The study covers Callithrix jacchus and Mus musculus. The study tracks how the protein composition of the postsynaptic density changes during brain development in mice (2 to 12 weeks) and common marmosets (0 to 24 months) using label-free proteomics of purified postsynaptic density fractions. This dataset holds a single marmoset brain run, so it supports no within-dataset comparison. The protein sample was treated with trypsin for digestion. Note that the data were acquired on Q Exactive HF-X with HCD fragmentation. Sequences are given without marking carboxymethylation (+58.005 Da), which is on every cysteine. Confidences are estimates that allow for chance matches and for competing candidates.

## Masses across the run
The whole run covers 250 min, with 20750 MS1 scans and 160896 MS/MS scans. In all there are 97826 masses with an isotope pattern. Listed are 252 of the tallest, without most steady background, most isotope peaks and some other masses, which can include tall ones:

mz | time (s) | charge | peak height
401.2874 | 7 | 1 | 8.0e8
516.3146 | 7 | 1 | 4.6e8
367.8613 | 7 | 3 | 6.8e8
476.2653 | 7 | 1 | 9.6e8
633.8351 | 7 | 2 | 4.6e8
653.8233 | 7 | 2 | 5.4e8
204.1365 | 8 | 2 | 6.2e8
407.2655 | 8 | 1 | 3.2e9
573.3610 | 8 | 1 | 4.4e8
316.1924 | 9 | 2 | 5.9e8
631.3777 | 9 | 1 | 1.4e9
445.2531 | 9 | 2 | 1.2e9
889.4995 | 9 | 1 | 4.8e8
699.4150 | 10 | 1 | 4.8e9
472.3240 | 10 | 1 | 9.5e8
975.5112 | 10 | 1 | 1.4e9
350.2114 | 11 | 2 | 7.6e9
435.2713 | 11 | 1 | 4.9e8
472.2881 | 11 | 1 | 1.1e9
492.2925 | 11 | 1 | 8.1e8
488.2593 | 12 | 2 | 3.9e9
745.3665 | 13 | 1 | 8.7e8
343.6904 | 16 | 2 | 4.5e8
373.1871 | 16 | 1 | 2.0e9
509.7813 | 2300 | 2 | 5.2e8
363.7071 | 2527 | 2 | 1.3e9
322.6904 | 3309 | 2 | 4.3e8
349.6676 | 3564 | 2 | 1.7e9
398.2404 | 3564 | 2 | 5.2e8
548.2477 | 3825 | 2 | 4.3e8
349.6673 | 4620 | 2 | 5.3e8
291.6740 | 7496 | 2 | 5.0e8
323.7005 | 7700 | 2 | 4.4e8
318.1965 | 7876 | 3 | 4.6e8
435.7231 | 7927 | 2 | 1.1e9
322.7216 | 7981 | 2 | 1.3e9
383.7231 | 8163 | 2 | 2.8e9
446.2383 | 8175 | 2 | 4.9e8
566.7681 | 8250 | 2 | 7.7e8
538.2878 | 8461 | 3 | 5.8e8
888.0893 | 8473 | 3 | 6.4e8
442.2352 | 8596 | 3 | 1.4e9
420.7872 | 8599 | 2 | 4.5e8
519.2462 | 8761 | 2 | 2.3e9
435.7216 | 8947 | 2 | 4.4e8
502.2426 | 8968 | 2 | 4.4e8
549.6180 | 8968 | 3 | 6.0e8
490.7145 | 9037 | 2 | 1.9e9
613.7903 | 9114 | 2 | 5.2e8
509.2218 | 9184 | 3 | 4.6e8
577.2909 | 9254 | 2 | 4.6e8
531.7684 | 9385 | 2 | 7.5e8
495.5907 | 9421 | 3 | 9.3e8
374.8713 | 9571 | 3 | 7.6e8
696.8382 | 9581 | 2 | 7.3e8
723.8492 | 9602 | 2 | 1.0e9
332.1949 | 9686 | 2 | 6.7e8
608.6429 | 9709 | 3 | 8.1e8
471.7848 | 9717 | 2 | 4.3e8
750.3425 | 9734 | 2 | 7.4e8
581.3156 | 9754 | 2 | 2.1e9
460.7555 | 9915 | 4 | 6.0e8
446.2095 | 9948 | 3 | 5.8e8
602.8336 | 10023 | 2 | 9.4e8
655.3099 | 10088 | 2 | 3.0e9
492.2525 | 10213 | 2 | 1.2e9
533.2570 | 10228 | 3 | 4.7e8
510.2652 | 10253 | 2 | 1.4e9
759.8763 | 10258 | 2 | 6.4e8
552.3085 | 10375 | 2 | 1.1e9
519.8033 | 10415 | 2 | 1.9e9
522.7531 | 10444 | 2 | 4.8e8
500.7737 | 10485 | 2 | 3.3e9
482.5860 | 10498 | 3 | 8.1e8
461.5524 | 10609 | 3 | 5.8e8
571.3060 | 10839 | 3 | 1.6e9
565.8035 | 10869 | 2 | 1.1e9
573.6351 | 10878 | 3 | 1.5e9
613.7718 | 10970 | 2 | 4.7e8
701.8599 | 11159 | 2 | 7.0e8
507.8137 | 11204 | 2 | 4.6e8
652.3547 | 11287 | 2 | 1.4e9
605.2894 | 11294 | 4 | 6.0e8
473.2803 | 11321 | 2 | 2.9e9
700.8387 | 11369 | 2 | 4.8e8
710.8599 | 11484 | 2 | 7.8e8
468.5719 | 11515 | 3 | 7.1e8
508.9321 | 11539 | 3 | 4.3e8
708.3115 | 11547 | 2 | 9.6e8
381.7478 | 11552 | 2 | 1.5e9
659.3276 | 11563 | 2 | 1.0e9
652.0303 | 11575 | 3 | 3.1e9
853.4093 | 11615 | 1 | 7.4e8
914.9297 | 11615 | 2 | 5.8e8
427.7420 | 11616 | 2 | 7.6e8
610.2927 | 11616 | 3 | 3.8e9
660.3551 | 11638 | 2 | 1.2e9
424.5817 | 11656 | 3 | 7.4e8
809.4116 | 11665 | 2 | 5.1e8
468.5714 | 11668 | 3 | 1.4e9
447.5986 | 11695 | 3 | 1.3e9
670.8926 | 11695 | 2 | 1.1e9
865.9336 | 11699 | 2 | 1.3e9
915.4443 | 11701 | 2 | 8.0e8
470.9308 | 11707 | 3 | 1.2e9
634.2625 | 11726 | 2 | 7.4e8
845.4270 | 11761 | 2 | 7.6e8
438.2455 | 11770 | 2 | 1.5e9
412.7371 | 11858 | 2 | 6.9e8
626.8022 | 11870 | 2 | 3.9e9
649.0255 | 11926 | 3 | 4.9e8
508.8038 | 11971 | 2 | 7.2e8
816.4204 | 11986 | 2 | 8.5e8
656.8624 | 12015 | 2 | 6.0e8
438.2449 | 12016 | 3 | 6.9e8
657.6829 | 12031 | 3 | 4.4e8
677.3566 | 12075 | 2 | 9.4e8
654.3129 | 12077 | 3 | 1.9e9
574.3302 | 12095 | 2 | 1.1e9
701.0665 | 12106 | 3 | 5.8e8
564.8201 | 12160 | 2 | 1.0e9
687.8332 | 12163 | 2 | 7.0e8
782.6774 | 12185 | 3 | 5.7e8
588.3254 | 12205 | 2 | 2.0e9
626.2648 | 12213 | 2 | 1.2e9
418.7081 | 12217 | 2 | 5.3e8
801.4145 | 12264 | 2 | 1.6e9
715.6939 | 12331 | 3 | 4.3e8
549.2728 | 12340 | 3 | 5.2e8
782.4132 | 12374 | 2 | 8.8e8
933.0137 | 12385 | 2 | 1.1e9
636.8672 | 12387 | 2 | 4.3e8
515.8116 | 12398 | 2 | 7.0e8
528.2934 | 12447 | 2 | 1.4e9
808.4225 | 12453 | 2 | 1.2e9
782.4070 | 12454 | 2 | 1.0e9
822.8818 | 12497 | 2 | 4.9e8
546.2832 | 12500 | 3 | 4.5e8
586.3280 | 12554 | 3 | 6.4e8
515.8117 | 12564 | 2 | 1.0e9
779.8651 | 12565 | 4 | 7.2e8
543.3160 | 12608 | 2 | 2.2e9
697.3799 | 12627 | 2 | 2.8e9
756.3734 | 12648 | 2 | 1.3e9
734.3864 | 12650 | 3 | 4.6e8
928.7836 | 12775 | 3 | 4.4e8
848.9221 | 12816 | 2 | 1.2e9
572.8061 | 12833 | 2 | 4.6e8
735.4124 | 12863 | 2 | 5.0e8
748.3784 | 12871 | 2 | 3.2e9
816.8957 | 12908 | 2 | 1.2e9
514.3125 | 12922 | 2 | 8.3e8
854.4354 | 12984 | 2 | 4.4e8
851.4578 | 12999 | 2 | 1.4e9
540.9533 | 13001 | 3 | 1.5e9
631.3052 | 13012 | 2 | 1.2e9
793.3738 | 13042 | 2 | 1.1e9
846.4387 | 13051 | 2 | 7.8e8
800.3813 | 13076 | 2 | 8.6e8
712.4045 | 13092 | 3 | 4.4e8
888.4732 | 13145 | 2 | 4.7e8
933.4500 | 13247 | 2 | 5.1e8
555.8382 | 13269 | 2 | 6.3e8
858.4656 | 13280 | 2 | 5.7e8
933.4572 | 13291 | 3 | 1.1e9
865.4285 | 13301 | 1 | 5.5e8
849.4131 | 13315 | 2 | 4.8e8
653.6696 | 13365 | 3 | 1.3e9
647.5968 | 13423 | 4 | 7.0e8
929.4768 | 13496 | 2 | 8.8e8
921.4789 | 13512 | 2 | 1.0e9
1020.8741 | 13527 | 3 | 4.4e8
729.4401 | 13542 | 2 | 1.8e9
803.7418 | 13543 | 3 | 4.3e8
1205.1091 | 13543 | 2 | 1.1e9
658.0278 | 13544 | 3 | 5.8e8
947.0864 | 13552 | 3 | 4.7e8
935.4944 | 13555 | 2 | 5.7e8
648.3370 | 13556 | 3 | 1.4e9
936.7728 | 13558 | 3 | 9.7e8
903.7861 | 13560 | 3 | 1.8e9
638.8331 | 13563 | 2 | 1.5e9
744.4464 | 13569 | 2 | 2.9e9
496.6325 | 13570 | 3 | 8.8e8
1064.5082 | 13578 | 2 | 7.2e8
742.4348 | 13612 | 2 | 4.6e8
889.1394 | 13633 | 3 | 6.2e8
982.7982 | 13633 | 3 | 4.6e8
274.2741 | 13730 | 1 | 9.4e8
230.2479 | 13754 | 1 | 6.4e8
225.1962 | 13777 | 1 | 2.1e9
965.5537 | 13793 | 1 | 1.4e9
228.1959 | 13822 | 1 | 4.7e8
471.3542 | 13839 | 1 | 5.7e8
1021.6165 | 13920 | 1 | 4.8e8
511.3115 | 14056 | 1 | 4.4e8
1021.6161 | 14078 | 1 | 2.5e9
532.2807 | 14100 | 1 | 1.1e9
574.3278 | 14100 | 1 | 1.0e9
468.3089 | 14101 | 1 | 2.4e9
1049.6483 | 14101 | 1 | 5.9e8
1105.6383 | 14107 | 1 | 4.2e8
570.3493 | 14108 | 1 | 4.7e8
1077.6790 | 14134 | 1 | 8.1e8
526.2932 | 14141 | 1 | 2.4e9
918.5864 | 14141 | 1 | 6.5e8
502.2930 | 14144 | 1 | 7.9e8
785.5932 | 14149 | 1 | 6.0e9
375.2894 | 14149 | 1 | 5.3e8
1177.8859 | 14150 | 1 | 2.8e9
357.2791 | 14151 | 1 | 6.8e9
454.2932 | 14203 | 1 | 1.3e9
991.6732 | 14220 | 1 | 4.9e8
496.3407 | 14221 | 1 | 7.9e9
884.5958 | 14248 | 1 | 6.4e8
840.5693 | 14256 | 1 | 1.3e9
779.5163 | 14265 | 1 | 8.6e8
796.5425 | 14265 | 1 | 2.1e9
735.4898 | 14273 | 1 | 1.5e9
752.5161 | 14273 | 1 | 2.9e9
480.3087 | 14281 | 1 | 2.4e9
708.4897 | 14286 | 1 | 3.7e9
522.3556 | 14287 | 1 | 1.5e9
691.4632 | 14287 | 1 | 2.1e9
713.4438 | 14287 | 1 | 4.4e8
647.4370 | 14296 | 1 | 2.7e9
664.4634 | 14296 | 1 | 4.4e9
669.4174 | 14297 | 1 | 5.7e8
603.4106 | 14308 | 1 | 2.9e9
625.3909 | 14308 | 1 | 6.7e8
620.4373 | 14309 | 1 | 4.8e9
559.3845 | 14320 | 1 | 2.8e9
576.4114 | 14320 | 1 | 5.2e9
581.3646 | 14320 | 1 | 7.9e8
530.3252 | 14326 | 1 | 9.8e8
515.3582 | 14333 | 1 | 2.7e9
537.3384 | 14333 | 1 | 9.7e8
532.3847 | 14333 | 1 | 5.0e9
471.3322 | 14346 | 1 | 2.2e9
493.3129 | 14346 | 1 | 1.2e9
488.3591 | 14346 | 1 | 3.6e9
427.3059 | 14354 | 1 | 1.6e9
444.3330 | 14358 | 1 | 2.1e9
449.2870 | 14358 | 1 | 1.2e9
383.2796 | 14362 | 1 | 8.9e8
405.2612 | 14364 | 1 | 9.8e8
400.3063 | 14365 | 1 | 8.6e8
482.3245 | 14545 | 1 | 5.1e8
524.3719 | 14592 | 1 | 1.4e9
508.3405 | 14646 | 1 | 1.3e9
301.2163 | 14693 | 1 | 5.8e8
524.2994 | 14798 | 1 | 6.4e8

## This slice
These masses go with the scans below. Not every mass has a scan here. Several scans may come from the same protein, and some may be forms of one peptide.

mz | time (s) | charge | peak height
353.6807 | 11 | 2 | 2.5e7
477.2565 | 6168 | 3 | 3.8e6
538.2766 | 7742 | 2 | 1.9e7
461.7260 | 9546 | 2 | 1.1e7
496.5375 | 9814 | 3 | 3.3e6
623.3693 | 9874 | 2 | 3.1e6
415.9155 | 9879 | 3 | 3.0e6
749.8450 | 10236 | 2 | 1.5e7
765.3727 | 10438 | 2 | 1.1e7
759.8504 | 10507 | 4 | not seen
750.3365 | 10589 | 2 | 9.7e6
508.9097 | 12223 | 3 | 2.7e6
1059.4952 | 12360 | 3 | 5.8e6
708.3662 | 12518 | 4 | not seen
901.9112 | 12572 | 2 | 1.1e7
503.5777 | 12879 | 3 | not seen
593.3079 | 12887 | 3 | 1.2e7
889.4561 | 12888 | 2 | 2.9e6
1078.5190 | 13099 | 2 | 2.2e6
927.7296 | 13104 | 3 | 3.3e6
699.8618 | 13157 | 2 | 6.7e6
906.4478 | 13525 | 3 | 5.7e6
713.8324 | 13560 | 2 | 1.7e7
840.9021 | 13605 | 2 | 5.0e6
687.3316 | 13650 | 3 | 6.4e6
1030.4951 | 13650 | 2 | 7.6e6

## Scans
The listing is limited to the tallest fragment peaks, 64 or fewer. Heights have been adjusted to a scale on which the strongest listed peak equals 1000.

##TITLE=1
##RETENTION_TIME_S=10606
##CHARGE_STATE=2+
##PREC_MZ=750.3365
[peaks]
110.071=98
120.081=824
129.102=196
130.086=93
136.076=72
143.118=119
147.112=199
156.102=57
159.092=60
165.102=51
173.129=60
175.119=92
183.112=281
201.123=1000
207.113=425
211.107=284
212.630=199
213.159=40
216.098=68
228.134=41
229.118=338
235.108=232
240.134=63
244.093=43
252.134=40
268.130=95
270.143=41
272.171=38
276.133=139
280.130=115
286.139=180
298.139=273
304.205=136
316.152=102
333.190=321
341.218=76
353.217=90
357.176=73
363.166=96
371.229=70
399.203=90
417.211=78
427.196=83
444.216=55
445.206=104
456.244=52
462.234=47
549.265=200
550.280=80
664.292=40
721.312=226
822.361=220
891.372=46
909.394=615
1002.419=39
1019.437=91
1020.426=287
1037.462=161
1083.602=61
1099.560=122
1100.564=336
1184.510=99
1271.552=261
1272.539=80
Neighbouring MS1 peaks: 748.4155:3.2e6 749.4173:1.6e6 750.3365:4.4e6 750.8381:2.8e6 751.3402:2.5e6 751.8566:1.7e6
Assignment: EVSFQSTGN[Deamidated]SEWK (0.99)
Interpreted peaks: 120.081 (Imm-F); 129.102 (y_1-H2O+); 130.086 (y_1-NH3+); 147.112 (y_1+); 159.092 (Imm-W); 201.123 (a_2+); 207.113 (SF-CO internal); 211.107 (b_2-H2O+); 216.098 (QS internal); 229.118 (b_2+); 235.108 (SF internal); 276.133 (FQ internal); 298.139 (b_3-H2O+); 316.152 (b_3+); 333.190 (y_2+); 363.166 (SFQ internal); 445.206 (b_4-H2O+); 462.234 (y_3+); 549.265 (y_4+); 664.292 (y_5+); 721.312 (y_6+); 822.361 (y_7+); 909.394 (y_8+); 1019.437 (y_9-H2O+); 1020.426 (b_10-H2O+); 1184.510 (y_10+); 1271.552 (y_11+)

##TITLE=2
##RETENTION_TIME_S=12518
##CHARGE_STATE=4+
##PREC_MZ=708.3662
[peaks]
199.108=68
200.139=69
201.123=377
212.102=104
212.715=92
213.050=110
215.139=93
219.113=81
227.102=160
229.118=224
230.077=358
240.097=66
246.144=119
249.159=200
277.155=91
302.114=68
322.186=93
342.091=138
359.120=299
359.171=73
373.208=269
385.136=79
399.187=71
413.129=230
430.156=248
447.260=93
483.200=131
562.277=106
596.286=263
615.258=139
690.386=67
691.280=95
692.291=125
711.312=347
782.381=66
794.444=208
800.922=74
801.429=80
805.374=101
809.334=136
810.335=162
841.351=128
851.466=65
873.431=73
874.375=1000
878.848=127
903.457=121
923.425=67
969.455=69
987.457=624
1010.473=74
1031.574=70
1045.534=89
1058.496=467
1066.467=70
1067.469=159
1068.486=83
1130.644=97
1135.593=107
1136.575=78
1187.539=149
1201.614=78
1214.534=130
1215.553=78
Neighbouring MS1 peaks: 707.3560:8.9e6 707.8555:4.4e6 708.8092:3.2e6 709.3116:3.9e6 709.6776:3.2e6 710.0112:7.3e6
Assignment: VEEQEPELTSTPNFVVEVIKN[Deamidated]DGKK (0.90)
Interpreted peaks: 201.123 (a_2+); 229.118 (b_2+); 447.260 (y_4+); 562.277 (y_5+); 615.258 (b_5+); 690.386 (y_6+); 794.444 (y_14++); 841.351 (b_7+); 1031.574 (y_9+); 1130.644 (y_10+)

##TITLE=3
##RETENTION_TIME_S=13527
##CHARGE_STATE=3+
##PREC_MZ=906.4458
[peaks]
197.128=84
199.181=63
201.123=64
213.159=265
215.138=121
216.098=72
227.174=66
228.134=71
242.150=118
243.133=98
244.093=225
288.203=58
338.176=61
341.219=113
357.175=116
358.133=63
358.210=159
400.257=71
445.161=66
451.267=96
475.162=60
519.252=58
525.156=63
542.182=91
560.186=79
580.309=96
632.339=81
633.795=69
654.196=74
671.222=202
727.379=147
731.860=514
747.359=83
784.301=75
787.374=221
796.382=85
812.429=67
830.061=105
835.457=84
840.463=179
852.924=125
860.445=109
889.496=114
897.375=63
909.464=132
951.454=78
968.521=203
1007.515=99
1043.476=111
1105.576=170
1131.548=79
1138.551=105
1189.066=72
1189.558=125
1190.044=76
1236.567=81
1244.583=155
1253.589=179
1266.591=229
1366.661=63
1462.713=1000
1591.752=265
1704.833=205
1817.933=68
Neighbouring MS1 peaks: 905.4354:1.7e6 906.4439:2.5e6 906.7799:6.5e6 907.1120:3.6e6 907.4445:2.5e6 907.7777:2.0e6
Assignment: VIQDSNNELLEPVCHQLFELYR (0.99)
Interpreted peaks: 197.128 (PV internal); 199.181 (LL-CO internal); 213.159 (b_2+); 215.138 (EL-CO internal); 216.098 (QD-CO internal); 227.174 (LL internal); 242.150 (IQ internal); 243.133 (EL internal); 244.093 (QD internal); 338.176 (y_2+); 341.219 (b_3+); 357.175 (IQD internal); 358.133 (NNE internal); 451.267 (y_3+); 580.309 (y_4+); 633.795 (y_9++); 727.379 (y_5+); 731.860 (y_11++); 787.374 (y_12-H2O++); 796.382 (y_12++); 840.463 (y_6+); 852.924 (y_13++); 909.464 (y_14++); 968.521 (y_7+); 1105.576 (y_8+); 1131.548 (y_18++); 1189.066 (y_19++); 1189.558 (y_19++ isotope); 1244.583 (y_20-NH3++); 1266.591 (y_9+); 1462.713 (y_11+); 1591.752 (y_12+); 1704.833 (y_13+); 1817.933 (y_14+)

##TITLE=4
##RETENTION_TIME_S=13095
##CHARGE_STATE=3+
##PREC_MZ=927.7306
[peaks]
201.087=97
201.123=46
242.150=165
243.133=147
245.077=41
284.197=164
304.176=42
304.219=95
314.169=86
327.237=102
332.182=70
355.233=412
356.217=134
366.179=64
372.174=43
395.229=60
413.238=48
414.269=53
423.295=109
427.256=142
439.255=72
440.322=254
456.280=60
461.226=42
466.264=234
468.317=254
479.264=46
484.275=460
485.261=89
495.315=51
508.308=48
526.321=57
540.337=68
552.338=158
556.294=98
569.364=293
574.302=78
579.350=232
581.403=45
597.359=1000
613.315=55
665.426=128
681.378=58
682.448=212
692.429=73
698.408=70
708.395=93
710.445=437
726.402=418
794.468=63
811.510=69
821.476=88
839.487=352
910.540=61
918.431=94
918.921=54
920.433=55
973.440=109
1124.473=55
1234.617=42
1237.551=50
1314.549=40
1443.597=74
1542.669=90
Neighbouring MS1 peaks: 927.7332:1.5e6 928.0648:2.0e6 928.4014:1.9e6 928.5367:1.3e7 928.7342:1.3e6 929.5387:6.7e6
Assignment: ALVLDCHYPEDEVGQEDEAESDIF (0.60)
Interpreted peaks: 284.197 (b_3+); 973.440 (b_8+); 1314.549 (b_11+); 1443.597 (b_12+); 1542.669 (b_13+)

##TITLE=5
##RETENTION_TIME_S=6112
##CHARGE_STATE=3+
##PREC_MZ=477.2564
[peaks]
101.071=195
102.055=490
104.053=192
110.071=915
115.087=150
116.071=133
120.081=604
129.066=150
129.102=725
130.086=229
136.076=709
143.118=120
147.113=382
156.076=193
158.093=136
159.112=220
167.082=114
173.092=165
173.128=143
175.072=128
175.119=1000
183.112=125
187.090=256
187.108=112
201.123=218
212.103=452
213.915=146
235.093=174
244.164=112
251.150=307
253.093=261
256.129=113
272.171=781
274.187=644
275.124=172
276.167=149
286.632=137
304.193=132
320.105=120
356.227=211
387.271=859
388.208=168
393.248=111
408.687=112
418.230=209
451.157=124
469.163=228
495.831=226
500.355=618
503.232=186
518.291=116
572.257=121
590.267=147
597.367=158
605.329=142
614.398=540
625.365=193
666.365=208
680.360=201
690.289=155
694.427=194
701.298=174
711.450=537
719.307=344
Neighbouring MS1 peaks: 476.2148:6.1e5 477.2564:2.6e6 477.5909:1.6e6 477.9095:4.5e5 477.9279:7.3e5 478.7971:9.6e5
Assignment: no confident match

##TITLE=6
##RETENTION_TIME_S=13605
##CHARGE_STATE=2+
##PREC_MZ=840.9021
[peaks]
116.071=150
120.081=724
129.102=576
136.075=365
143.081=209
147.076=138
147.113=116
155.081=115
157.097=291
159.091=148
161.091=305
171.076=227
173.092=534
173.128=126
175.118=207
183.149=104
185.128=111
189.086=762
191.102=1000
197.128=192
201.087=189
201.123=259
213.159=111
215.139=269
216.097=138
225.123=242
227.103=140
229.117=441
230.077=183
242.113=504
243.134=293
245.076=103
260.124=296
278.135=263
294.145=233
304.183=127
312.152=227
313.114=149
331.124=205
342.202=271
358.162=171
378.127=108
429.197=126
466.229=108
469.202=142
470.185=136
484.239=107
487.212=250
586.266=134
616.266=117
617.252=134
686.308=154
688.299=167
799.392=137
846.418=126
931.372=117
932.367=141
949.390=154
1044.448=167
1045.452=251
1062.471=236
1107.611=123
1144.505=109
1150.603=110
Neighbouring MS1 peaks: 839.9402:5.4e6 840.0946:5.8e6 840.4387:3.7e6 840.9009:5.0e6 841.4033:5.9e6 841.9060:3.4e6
Assignment: GVDNTFADELVELSTA (0.90)
Interpreted peaks: 120.081 (Imm-F); 129.102 (a_2+); 157.097 (b_2+); 173.092 (y_2-H2O+); 191.102 (y_2+); 260.124 (y_3-H2O+); 278.135 (y_3+); 313.114 (DNT-H2O internal); 331.124 (DNT internal); 342.202 (ELV internal); 358.162 (DEL internal); 429.197 (ADEL internal); 469.202 (b_5-H2O+); 470.185 (b_5-NH3+); 487.212 (b_5+); 616.266 (b_6-H2O+); 617.252 (b_6-NH3+); 688.299 (b_7-NH3+); 931.372 (b_9-H2O+); 932.367 (b_9-NH3+); 949.390 (b_9+); 1045.452 (b_10-NH3+); 1062.471 (b_10+); 1144.505 (b_11-NH3+)

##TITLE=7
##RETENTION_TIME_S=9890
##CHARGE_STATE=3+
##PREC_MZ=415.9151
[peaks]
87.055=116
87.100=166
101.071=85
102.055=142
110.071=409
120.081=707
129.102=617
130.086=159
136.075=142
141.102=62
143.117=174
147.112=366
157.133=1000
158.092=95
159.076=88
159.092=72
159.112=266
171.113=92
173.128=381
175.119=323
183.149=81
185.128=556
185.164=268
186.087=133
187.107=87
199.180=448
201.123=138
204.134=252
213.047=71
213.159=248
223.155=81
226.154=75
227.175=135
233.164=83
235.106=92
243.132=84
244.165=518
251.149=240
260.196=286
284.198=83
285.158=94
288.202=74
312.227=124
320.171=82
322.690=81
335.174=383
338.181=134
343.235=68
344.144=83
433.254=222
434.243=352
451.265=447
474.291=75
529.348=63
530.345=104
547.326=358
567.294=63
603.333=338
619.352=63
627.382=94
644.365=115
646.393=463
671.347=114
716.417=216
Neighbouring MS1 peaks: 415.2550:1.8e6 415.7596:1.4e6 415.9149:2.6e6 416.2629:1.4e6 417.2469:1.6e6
Assignment: HLSLPAGQVVPK (0.99)
Interpreted peaks: 101.071 (Imm-Q); 110.071 (Imm-H); 129.102 (y_1-H2O+); 130.086 (y_1-NH3+); 147.112 (y_1+); 223.155 (a_2+); 226.154 (y_2-H2O+); 244.165 (y_2+); 251.149 (b_2+); 285.158 (GQV internal); 320.171 (b_3-H2O+); 338.181 (b_3+); 343.235 (y_3+); 433.254 (b_4-H2O+); 451.265 (b_4+); 619.352 (b_6+); 627.382 (y_6+)

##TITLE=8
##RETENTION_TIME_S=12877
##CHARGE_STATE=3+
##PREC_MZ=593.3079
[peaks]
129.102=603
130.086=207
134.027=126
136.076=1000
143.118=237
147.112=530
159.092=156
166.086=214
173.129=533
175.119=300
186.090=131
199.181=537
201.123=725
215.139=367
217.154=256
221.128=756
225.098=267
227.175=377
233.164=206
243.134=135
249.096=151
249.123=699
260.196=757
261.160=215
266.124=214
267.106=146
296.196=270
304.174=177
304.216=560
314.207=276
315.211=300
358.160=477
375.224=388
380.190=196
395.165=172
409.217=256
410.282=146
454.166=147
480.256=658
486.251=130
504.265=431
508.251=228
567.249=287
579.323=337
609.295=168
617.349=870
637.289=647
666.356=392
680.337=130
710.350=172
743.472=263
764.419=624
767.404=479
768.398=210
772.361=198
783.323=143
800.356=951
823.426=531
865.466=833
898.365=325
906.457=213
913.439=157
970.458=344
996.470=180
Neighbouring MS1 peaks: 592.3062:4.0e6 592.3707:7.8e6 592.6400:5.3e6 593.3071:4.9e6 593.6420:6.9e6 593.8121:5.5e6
Assignment: LEHQEYITFLEDLK (0.99)
Interpreted peaks: 129.102 (y_1-H2O+); 130.086 (y_1-NH3+); 136.076 (Imm-Y); 147.112 (y_1+); 215.139 (a_2+); 243.134 (b_2+); 260.196 (y_2+); 358.160 (LED internal); 375.224 (y_3+); 380.190 (b_3+); 395.165 (EHQ internal); 480.256 (a_4+); 486.251 (y_4-H2O+); 504.265 (y_4+); 508.251 (b_4+); 609.295 (a_5+); 617.349 (y_5+); 637.289 (b_5+); 764.419 (y_6+); 768.398 (y_12++); 772.361 (a_6+); 783.323 (b_6-NH3+); 800.356 (b_6+); 865.466 (y_7+); 913.439 (b_7+); 996.470 (b_8-H2O+)

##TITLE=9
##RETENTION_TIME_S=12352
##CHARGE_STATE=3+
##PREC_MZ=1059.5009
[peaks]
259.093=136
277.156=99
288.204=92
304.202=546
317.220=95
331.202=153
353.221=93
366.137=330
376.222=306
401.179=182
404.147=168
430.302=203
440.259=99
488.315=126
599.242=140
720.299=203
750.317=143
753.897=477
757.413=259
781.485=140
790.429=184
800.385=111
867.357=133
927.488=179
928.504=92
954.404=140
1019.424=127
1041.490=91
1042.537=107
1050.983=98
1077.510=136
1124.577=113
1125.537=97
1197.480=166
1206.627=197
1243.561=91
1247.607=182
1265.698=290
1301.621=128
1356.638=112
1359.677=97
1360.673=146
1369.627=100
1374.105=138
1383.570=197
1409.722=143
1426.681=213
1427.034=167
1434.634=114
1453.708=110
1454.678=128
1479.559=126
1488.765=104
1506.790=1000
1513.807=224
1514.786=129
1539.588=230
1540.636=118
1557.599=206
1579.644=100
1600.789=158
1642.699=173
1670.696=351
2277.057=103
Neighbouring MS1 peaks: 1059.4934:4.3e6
Assignment: REDGFDFSNEADSSIPGSPIQHGSTDLGIK (0.90)
Interpreted peaks: 317.220 (y_3+); 401.179 (b_3+); 430.302 (y_4+); 599.242 (b_10++); 720.299 (b_6+); 753.897 (y_15++); 790.429 (y_8+); 867.357 (b_7+); 927.488 (y_9+); 954.404 (b_8+); 1197.480 (b_10+); 1265.698 (y_12+); 1374.105 (b_26++); 1383.570 (b_12+); 1409.722 (y_14+); 1488.765 (y_15-H2O+); 1506.790 (y_15+); 1539.588 (b_14-H2O+); 1557.599 (b_14+); 1642.699 (a_15+); 1670.696 (b_15+)

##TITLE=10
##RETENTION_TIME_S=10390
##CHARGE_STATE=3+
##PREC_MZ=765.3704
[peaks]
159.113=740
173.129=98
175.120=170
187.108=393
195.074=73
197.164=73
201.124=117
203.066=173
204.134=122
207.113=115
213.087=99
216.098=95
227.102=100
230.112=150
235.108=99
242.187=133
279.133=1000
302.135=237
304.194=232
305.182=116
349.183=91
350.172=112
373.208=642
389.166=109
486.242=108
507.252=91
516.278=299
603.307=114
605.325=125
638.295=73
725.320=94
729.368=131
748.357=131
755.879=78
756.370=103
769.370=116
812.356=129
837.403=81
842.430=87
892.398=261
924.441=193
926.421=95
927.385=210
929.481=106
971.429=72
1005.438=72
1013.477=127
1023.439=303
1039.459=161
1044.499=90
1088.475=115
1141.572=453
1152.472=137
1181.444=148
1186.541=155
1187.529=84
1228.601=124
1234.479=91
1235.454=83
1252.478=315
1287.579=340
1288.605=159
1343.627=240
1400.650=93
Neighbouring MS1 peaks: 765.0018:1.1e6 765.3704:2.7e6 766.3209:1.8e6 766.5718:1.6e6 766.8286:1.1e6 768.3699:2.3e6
Assignment: VILMCFSVDSPDSLENIPEK (0.90)
Interpreted peaks: 187.108 (y_3++); 373.208 (y_3+); 729.368 (y_6+); 756.370 (y_14-H2O++); 929.481 (y_8+); 1141.572 (y_10+); 1228.601 (y_11+); 1343.627 (y_12+)

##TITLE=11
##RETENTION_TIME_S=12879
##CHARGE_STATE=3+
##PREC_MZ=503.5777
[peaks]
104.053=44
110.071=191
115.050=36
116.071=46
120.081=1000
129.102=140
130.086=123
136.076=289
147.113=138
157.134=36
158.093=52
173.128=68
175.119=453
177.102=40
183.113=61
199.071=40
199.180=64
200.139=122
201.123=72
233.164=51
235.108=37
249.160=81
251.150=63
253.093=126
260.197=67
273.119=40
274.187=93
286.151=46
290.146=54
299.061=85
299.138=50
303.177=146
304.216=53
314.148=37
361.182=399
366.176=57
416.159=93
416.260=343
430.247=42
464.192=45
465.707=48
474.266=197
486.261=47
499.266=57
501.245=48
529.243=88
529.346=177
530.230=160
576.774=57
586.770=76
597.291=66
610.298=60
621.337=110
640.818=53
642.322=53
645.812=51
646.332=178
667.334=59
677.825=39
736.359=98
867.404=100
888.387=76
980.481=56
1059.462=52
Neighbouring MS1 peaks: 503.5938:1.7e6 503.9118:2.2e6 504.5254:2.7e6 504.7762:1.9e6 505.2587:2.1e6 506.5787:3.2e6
Assignment: LYDHLMDFLADR (0.99)
Interpreted peaks: 104.053 (Imm-M); 110.071 (Imm-H); 120.081 (Imm-F); 136.076 (Imm-Y); 158.093 (y_1-NH3+); 175.119 (y_1+); 249.160 (a_2+); 251.150 (HL internal); 253.093 (DH internal); 273.119 (y_2-NH3+); 290.146 (y_2+); 361.182 (y_3+); 366.176 (DHL internal); 416.159 (YDH internal); 474.266 (y_4+); 501.245 (a_4+); 529.243 (b_4+); 610.298 (b_10++); 621.337 (y_5+); 642.322 (b_5+); 736.359 (y_6+); 867.404 (y_7+); 888.387 (b_7+); 980.481 (y_8+)

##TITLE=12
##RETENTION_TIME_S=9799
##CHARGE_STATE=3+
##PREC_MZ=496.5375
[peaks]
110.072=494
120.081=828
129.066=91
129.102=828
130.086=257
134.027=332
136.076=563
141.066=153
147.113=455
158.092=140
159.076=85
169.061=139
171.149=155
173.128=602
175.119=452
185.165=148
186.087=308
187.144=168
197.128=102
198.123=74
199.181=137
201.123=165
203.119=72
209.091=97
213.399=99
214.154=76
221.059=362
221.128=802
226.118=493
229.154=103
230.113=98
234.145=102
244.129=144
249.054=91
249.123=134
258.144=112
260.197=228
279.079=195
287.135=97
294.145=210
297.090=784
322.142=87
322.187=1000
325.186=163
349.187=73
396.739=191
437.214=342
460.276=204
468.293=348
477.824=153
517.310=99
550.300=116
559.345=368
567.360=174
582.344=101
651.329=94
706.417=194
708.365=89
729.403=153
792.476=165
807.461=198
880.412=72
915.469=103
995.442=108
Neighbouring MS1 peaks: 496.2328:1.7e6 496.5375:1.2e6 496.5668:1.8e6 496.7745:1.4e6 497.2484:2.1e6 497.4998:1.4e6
Assignment: CYSCGEFGHIQK (0.90)
Interpreted peaks: 110.072 (Imm-H); 120.081 (Imm-F); 129.102 (y_1-H2O+); 130.086 (y_1-NH3+); 134.027 (a_1+); 136.076 (Imm-Y); 147.113 (y_1+); 258.144 (y_2-NH3+); 297.090 (a_2+); 582.344 (y_5+); 729.403 (y_6+); 915.469 (y_8+)
Likely co-fragmented peptide: ANTFVAELK, 2+, precursor 496.77. Ions: 186.087 (b_2+); 260.197 (y_2+); 287.135 (b_3+); 460.276 (y_4+); 559.345 (y_5+); 706.417 (y_6+); 807.461 (y_7+)

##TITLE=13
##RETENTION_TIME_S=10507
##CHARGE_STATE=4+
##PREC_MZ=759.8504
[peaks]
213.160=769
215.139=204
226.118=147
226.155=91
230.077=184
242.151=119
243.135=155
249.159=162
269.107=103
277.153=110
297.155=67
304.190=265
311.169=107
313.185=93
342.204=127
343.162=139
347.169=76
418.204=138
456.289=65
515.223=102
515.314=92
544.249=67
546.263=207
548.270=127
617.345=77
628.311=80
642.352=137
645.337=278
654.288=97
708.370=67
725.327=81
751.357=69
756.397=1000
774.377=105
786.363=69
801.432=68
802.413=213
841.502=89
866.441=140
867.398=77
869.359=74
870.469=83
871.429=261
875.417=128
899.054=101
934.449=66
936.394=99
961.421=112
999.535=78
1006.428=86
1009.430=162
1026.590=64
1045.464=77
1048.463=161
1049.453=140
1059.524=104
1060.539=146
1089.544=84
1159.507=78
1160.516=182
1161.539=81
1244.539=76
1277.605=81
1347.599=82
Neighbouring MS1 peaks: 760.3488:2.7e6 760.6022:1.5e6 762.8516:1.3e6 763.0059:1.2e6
Assignment: VLEPTSTHESEHQSGAWCKDPLQAGDR (0.90)
Interpreted peaks: 213.160 (b_2+); 313.185 (LQA internal); 342.204 (b_3+); 347.169 (y_3+); 418.204 (y_4+); 546.263 (y_5+); 756.397 (y_7+); 871.429 (y_8+); 899.054 (y_24+++); 999.535 (y_9+); 1160.516 (y_10+); 1347.599 (b_12+)

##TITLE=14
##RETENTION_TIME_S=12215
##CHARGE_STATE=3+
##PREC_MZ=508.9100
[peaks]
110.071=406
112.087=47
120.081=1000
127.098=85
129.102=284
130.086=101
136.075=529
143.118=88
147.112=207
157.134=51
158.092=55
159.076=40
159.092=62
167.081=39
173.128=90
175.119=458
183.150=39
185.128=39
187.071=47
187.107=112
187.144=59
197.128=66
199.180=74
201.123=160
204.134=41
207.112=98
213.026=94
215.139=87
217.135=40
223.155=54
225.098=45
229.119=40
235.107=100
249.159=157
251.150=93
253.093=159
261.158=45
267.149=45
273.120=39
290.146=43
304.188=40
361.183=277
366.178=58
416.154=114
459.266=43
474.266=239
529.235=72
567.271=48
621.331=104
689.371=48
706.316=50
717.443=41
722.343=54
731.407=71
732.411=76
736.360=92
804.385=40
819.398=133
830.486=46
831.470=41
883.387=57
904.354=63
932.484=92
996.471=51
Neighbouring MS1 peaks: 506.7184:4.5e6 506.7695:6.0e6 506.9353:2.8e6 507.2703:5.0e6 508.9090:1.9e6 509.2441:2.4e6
Against scan 11, the neutral mass is about 16.00 Da heavier. The peaks in common include scan 11's b_4+, y_1+, y_2+, y_3+, y_4+, y_5+ and y_6+. Moved by the same mass: that scan's y_7+ to 883.387, y_8+ to 996.471.
Assignment: LYDHLM[Oxidation]DFLADR (0.99)
Interpreted peaks: 110.071 (Imm-H); 112.087 (Imm-R-NH3); 120.081 (Imm-F); 136.075 (Imm-Y); 157.134 (LA-CO internal); 158.092 (y_1-NH3+); 159.076 (AD-CO internal); 175.119 (y_1+); 185.128 (LA internal); 187.071 (AD internal); 223.155 (HL-CO internal); 225.098 (DH-CO internal); 249.159 (a_2+); 251.150 (HL internal); 253.093 (DH internal); 261.158 (FL internal); 273.120 (y_2-NH3+); 290.146 (y_2+); 361.183 (y_3+); 366.178 (DHL internal); 416.154 (YDH internal); 474.266 (y_4+); 529.235 (b_4+); 567.271 (y_9++); 621.331 (y_5+); 706.316 (y_11++); 736.360 (y_6+); 819.398 (y_7-CH4SO+); 883.387 (y_7+); 932.484 (y_8-CH4SO+); 996.471 (y_8+)

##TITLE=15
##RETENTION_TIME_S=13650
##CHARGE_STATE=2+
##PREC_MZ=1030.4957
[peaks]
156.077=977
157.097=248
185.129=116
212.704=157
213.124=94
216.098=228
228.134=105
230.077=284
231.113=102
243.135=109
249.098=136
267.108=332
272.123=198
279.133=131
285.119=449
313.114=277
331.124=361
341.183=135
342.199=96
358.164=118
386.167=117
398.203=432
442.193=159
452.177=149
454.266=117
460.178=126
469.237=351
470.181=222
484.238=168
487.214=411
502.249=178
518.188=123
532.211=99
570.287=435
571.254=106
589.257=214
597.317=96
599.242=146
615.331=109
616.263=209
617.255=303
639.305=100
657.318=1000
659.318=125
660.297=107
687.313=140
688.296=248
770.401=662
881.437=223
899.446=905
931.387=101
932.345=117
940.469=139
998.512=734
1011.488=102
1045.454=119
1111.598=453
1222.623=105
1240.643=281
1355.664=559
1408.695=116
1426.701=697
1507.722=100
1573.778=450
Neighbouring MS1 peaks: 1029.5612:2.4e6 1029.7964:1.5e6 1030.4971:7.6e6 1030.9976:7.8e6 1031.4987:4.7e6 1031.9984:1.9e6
Relative to scan 6, this peptide measures about 379.19 Da heavier. The peaks in common include scan 6's b_2+ and b_5+. Shifted by that mass: that scan's y_2+ to 570.287 (y_5+ here), y_3+ to 657.318 (y_6+ here).
Assignment: GVDNTFADELVELSTALEH (0.99)
Interpreted peaks: 156.077 (y_1+); 157.097 (b_2+); 185.129 (AL internal); 216.098 (NT internal); 230.077 (DN internal); 243.135 (EL internal); 267.108 (y_2-H2O+); 272.123 (b_3+); 285.119 (y_2+); 313.114 (DNT-H2O internal); 331.124 (DNT internal); 342.199 (ELV internal); 386.167 (b_4+); 398.203 (y_3+); 469.237 (y_4+); 487.214 (b_5+); 570.287 (y_5+); 617.255 (b_6-NH3+); 639.305 (y_6-H2O+); 657.318 (y_6+); 687.313 (b_7-H2O+); 688.296 (b_7-NH3+); 770.401 (y_7+); 881.437 (y_8-H2O+); 899.446 (y_8+); 931.387 (b_9-H2O+); 998.512 (y_9+); 1045.454 (b_10-NH3+); 1111.598 (y_10+); 1222.623 (y_11-H2O+); 1240.643 (y_11+); 1355.664 (y_12+); 1408.695 (y_13-H2O+); 1426.701 (y_13+); 1573.778 (y_14+)

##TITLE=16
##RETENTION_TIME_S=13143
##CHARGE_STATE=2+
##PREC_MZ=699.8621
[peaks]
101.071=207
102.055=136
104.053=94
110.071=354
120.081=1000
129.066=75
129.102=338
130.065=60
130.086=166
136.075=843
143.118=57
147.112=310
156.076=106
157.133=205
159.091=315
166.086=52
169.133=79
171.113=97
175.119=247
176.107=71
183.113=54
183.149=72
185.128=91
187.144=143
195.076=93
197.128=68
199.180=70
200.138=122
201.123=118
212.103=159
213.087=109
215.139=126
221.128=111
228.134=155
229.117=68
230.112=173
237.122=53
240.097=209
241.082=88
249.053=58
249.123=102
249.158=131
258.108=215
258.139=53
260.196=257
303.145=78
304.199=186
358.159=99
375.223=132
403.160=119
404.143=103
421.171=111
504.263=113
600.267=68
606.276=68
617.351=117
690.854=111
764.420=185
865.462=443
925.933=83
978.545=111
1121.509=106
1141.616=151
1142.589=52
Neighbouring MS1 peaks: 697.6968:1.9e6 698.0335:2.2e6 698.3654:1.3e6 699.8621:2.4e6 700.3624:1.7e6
Compared with scan 8, the neutral mass is about 379.19 Da lighter. Shared peaks include scan 8's y_1+, y_2+, y_3+, y_4+, y_5+, y_6+ and y_7+. Shifted by that mass: that scan's b_6+ to 421.171 (b_3+ here).
Assignment: QEYITFLEDLK (0.99)
Interpreted peaks: 101.071 (a_1+); 102.055 (Imm-E); 120.081 (Imm-F); 129.102 (y_1-H2O+); 130.086 (y_1-NH3+); 136.075 (Imm-Y); 147.112 (y_1+); 187.144 (IT-CO internal); 197.128 (IT-H2O internal); 201.123 (DL-CO internal); 215.139 (IT internal); 221.128 (TF-CO internal); 229.117 (DL internal); 230.112 (a_2+); 240.097 (b_2-H2O+); 241.082 (b_2-NH3+); 249.123 (TF internal); 258.108 (b_2+); 260.196 (y_2+); 358.159 (LED internal); 375.223 (y_3+); 403.160 (b_3-H2O+); 404.143 (b_3-NH3+); 421.171 (b_3+); 504.263 (y_4+); 617.351 (y_5+); 690.854 (p-H2O++); 764.420 (y_6+); 865.462 (y_7+); 978.545 (y_8+); 1121.509 (b_9-H2O+); 1141.616 (y_9+)

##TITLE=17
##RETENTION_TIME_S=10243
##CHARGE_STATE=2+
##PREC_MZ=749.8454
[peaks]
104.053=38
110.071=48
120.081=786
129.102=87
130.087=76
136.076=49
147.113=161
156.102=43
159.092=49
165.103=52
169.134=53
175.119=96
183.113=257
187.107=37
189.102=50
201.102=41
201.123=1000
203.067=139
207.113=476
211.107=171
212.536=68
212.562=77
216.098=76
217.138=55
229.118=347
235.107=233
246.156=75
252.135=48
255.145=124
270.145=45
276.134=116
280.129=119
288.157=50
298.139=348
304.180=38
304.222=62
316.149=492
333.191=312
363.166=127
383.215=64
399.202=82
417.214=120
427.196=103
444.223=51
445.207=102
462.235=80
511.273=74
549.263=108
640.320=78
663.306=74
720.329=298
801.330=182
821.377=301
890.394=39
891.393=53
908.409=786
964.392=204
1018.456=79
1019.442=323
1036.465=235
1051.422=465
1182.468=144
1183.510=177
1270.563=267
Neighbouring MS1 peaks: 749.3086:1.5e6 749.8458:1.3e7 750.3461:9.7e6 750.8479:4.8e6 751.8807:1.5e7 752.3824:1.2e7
Compared with scan 1, the neutral mass is about 0.98 Da lighter. Recurring here: scan 1's b_2+, b_3+, y_1+, y_2+, y_3+ and y_4+. Moved by the same mass: that scan's y_5+ to 663.306, y_6+ to 720.329, y_7+ to 821.377, y_8+ to 908.409, y_11+ to 1270.563.
Assignment: EVSFQSTGNSEWK (0.99)
Interpreted peaks: 120.081 (Imm-F); 129.102 (y_1-H2O+); 130.087 (y_1-NH3+); 147.113 (y_1+); 159.092 (Imm-W); 187.107 (VS internal); 201.123 (a_2+); 207.113 (SF-CO internal); 211.107 (b_2-H2O+); 216.098 (QS internal); 229.118 (b_2+); 235.107 (SF internal); 276.134 (FQ internal); 288.157 (a_3+); 298.139 (b_3-H2O+); 316.149 (b_3+); 333.191 (y_2+); 363.166 (SFQ internal); 444.223 (y_3-H2O+); 445.207 (b_4-H2O+); 462.235 (y_3+); 549.263 (y_4+); 663.306 (y_5+); 720.329 (y_6+); 821.377 (y_7+); 890.394 (y_8-H2O+); 908.409 (y_8+); 1018.456 (y_9-H2O+); 1019.442 (b_10-H2O+); 1036.465 (y_9+); 1270.563 (y_11+)

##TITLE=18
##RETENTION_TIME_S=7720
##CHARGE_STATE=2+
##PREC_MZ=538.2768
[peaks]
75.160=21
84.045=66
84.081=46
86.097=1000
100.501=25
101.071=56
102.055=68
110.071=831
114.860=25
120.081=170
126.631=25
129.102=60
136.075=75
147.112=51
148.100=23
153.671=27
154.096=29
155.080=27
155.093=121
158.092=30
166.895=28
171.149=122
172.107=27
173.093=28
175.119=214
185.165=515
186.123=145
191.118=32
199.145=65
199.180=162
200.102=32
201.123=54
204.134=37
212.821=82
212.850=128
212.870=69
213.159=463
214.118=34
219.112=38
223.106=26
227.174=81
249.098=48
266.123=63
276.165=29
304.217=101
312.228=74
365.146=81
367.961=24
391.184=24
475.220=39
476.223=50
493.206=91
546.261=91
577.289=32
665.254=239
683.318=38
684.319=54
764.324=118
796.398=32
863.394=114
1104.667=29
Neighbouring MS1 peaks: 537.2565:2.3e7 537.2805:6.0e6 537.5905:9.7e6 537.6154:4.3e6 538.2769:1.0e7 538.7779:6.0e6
Assignment: LVVVGDGACGK (0.99)
Interpreted peaks: 84.081 (Imm-K-NH3); 86.097 (Imm-L/I); 129.102 (y_1-H2O+); 147.112 (y_1+); 171.149 (VV-CO internal); 185.165 (a_2+); 186.123 (y_2-H2O+); 199.145 (VV internal); 204.134 (y_2+); 213.159 (b_2+); 312.228 (b_3+); 365.146 (y_3+); 493.206 (y_5+); 665.254 (y_7+); 764.324 (y_8+); 863.394 (y_9+)

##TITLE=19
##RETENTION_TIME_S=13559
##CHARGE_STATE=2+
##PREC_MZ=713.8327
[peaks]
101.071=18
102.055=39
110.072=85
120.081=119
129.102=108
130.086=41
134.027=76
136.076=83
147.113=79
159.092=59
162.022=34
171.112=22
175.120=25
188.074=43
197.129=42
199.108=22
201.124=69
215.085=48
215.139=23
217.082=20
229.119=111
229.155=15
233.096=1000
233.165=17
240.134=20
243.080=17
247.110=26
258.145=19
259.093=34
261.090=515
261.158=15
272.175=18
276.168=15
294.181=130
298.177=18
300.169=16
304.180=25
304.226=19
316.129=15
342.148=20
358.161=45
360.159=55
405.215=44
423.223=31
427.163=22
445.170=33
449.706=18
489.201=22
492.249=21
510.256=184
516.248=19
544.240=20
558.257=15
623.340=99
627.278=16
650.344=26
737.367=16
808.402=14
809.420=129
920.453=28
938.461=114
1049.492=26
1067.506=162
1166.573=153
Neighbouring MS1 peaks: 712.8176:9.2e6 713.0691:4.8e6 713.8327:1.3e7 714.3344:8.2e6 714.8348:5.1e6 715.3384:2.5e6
Assignment: CVVEEWLSEFK (0.99)
Interpreted peaks: 102.055 (Imm-E); 120.081 (Imm-F); 129.102 (y_1-H2O+); 130.086 (y_1-NH3+); 134.027 (a_1+); 147.113 (y_1+); 159.092 (Imm-W); 201.124 (LS internal); 217.082 (SE internal); 229.119 (VE internal); 233.096 (a_2+); 243.080 (b_2-H2O+); 259.093 (EE internal); 261.090 (b_2+); 272.175 (WL-CO internal); 276.168 (y_2-H2O+); 294.181 (y_2+); 300.169 (WL internal); 316.129 (EW internal); 342.148 (b_3-H2O+); 358.161 (VEE internal); 360.159 (b_3+); 405.215 (y_6++); 423.223 (y_3+); 427.163 (EEW-H2O internal); 445.170 (EEW internal); 489.201 (b_4+); 492.249 (y_4-H2O+); 510.256 (y_4+); 516.248 (EWLS internal); 544.240 (VEEW internal); 558.257 (EEWL internal); 623.340 (y_5+); 809.420 (y_6+); 920.453 (y_7-H2O+); 938.461 (y_7+); 1049.492 (y_8-H2O+); 1067.506 (y_8+); 1166.573 (y_9+)

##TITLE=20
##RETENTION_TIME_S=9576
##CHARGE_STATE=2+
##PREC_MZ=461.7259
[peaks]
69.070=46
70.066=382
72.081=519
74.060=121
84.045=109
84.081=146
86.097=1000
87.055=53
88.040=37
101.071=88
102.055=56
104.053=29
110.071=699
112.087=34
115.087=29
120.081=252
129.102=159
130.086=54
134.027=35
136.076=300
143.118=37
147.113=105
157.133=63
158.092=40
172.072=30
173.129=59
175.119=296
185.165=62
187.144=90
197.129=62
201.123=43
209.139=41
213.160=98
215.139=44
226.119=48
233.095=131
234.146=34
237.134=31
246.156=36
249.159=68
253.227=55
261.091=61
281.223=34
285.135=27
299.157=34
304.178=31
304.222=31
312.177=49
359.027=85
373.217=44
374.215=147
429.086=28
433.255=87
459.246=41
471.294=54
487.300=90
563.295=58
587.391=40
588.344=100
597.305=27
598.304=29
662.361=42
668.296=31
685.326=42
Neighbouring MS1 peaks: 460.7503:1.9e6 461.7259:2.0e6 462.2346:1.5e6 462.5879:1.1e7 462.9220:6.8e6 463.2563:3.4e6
Assignment: VCVSGFPR (0.80)
Interpreted peaks: 70.066 (Imm-P); 72.081 (Imm-V); 112.087 (Imm-R-NH3); 120.081 (Imm-F); 158.092 (y_1-NH3+); 175.119 (y_1+); 233.095 (a_2+); 261.091 (b_2+); 563.295 (y_5+); 662.361 (y_6+)

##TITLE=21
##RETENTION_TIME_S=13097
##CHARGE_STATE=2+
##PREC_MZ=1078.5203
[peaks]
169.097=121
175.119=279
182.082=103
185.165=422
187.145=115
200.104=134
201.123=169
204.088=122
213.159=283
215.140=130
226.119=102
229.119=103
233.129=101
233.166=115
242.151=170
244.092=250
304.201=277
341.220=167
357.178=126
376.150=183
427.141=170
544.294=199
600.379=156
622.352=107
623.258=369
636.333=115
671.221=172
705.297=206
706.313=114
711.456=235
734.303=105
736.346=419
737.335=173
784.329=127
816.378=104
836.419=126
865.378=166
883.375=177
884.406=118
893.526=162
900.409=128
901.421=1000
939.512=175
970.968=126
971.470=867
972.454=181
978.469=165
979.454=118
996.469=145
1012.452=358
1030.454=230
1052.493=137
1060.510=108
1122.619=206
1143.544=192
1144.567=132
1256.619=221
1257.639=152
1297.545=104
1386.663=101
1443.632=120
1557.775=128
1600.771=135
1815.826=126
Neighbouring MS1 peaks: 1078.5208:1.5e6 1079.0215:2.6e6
Against scan 3, the neutral mass is about 561.29 Da lighter. Recurring here: scan 3's b_2+ and b_3+. Shifted by that mass: that scan's y_8+ to 544.294 (y_4+ here), y_9+ to 705.297 (y_5+ here), y_11+ to 901.421 (y_7+ here), y_12+ to 1030.454 (y_8+ here), y_13+ to 1143.544 (y_9+ here).
Assignment: VIQDSNNELLEPVCHQLF (0.90)
Interpreted peaks: 185.165 (a_2+); 213.159 (b_2+); 341.220 (b_3+); 357.178 (IQD internal); 427.141 (CHQ internal); 544.294 (y_4+); 623.258 (PVCHQ internal); 705.297 (y_5+); 736.346 (PVCHQL internal); 883.375 (b_8-NH3+); 884.406 (y_7-NH3+); 900.409 (b_8+); 901.421 (y_7+); 972.454 (y_16++); 996.469 (b_9-NH3+); 1012.452 (y_8-H2O+); 1030.454 (y_8+); 1143.544 (y_9+); 1256.619 (y_10+); 1815.826 (y_15+)

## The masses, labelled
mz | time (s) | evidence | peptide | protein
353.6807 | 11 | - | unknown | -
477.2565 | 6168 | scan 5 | unknown | -
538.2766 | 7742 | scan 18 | LVVVGDGACGK | Rhob
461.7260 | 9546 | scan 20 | VCVSGFPR (uncertain) | ORC2, if the peptide is right
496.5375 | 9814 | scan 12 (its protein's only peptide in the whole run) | CYSCGEFGHIQK | Cnbp (rests on one peptide)
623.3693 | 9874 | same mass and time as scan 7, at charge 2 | HLSLPAGQVVPK | ORC2
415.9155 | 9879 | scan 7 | HLSLPAGQVVPK | ORC2
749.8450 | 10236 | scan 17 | EVSFQSTGNSEWK | C1QBP
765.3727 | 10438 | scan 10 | VILMCFSVDSPDSLENIPEK | Rhob
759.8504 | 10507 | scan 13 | VLEPTSTHESEHQSGAWCKDPLQAGDR | Adgrl1
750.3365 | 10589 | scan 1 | EVSFQSTGN[Deamidated]SEWK | C1QBP
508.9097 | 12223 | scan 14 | LYDHLM[Oxidation]DFLADR | C1QBP
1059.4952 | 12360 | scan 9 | REDGFDFSNEADSSIPGSPIQHGSTDLGIK | ORC2
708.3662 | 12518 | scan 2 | VEEQEPELTSTPNFVVEVIKN[Deamidated]DGKK | C1QBP
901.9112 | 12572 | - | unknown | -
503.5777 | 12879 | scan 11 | LYDHLMDFLADR | C1QBP
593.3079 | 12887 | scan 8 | LEHQEYITFLEDLK | C1QBP
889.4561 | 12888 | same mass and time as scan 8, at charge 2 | LEHQEYITFLEDLK | C1QBP
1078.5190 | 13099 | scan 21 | VIQDSNNELLEPVCHQLF | ORC2
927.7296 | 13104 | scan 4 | ALVLDCHYPEDEVGQEDEAESDIF (uncertain) | C1QBP, if the peptide is right
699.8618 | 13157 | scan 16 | QEYITFLEDLK | C1QBP
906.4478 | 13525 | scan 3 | VIQDSNNELLEPVCHQLFELYR | ORC2
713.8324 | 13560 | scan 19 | CVVEEWLSEFK | ORC2
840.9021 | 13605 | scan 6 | GVDNTFADELVELSTA | C1QBP
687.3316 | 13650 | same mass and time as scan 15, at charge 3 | GVDNTFADELVELSTALEH | C1QBP
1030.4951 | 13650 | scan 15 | GVDNTFADELVELSTALEH | C1QBP

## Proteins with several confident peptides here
- Scans 1, 2, 6, 8, 11, 14, 15, 16 and 17: 7 peptides of Complement component 1 Q subcomponent-binding protein, mitochondrial (C1QBP, F7HBC3). These scans cover residues 158-182, 210-222 and 237-278 of its 284 residues. Scan 4 may belong here too.
- Scans 3, 7, 9, 19 and 21: 5 peptides of Origin recognition complex subunit 2 (ORC2, A0A8I4A4C2). These scans cover residues 7-17, 44-65, 329-358 and 484-495 of its 586 residues. Scan 20 may belong here too.
- Scans 10 and 18: 2 peptides of Rho-related GTP-binding protein RhoB (Rhob, P62746, Mus musculus). These scans cover residues 8-18 and 79-98 of its 196 residues.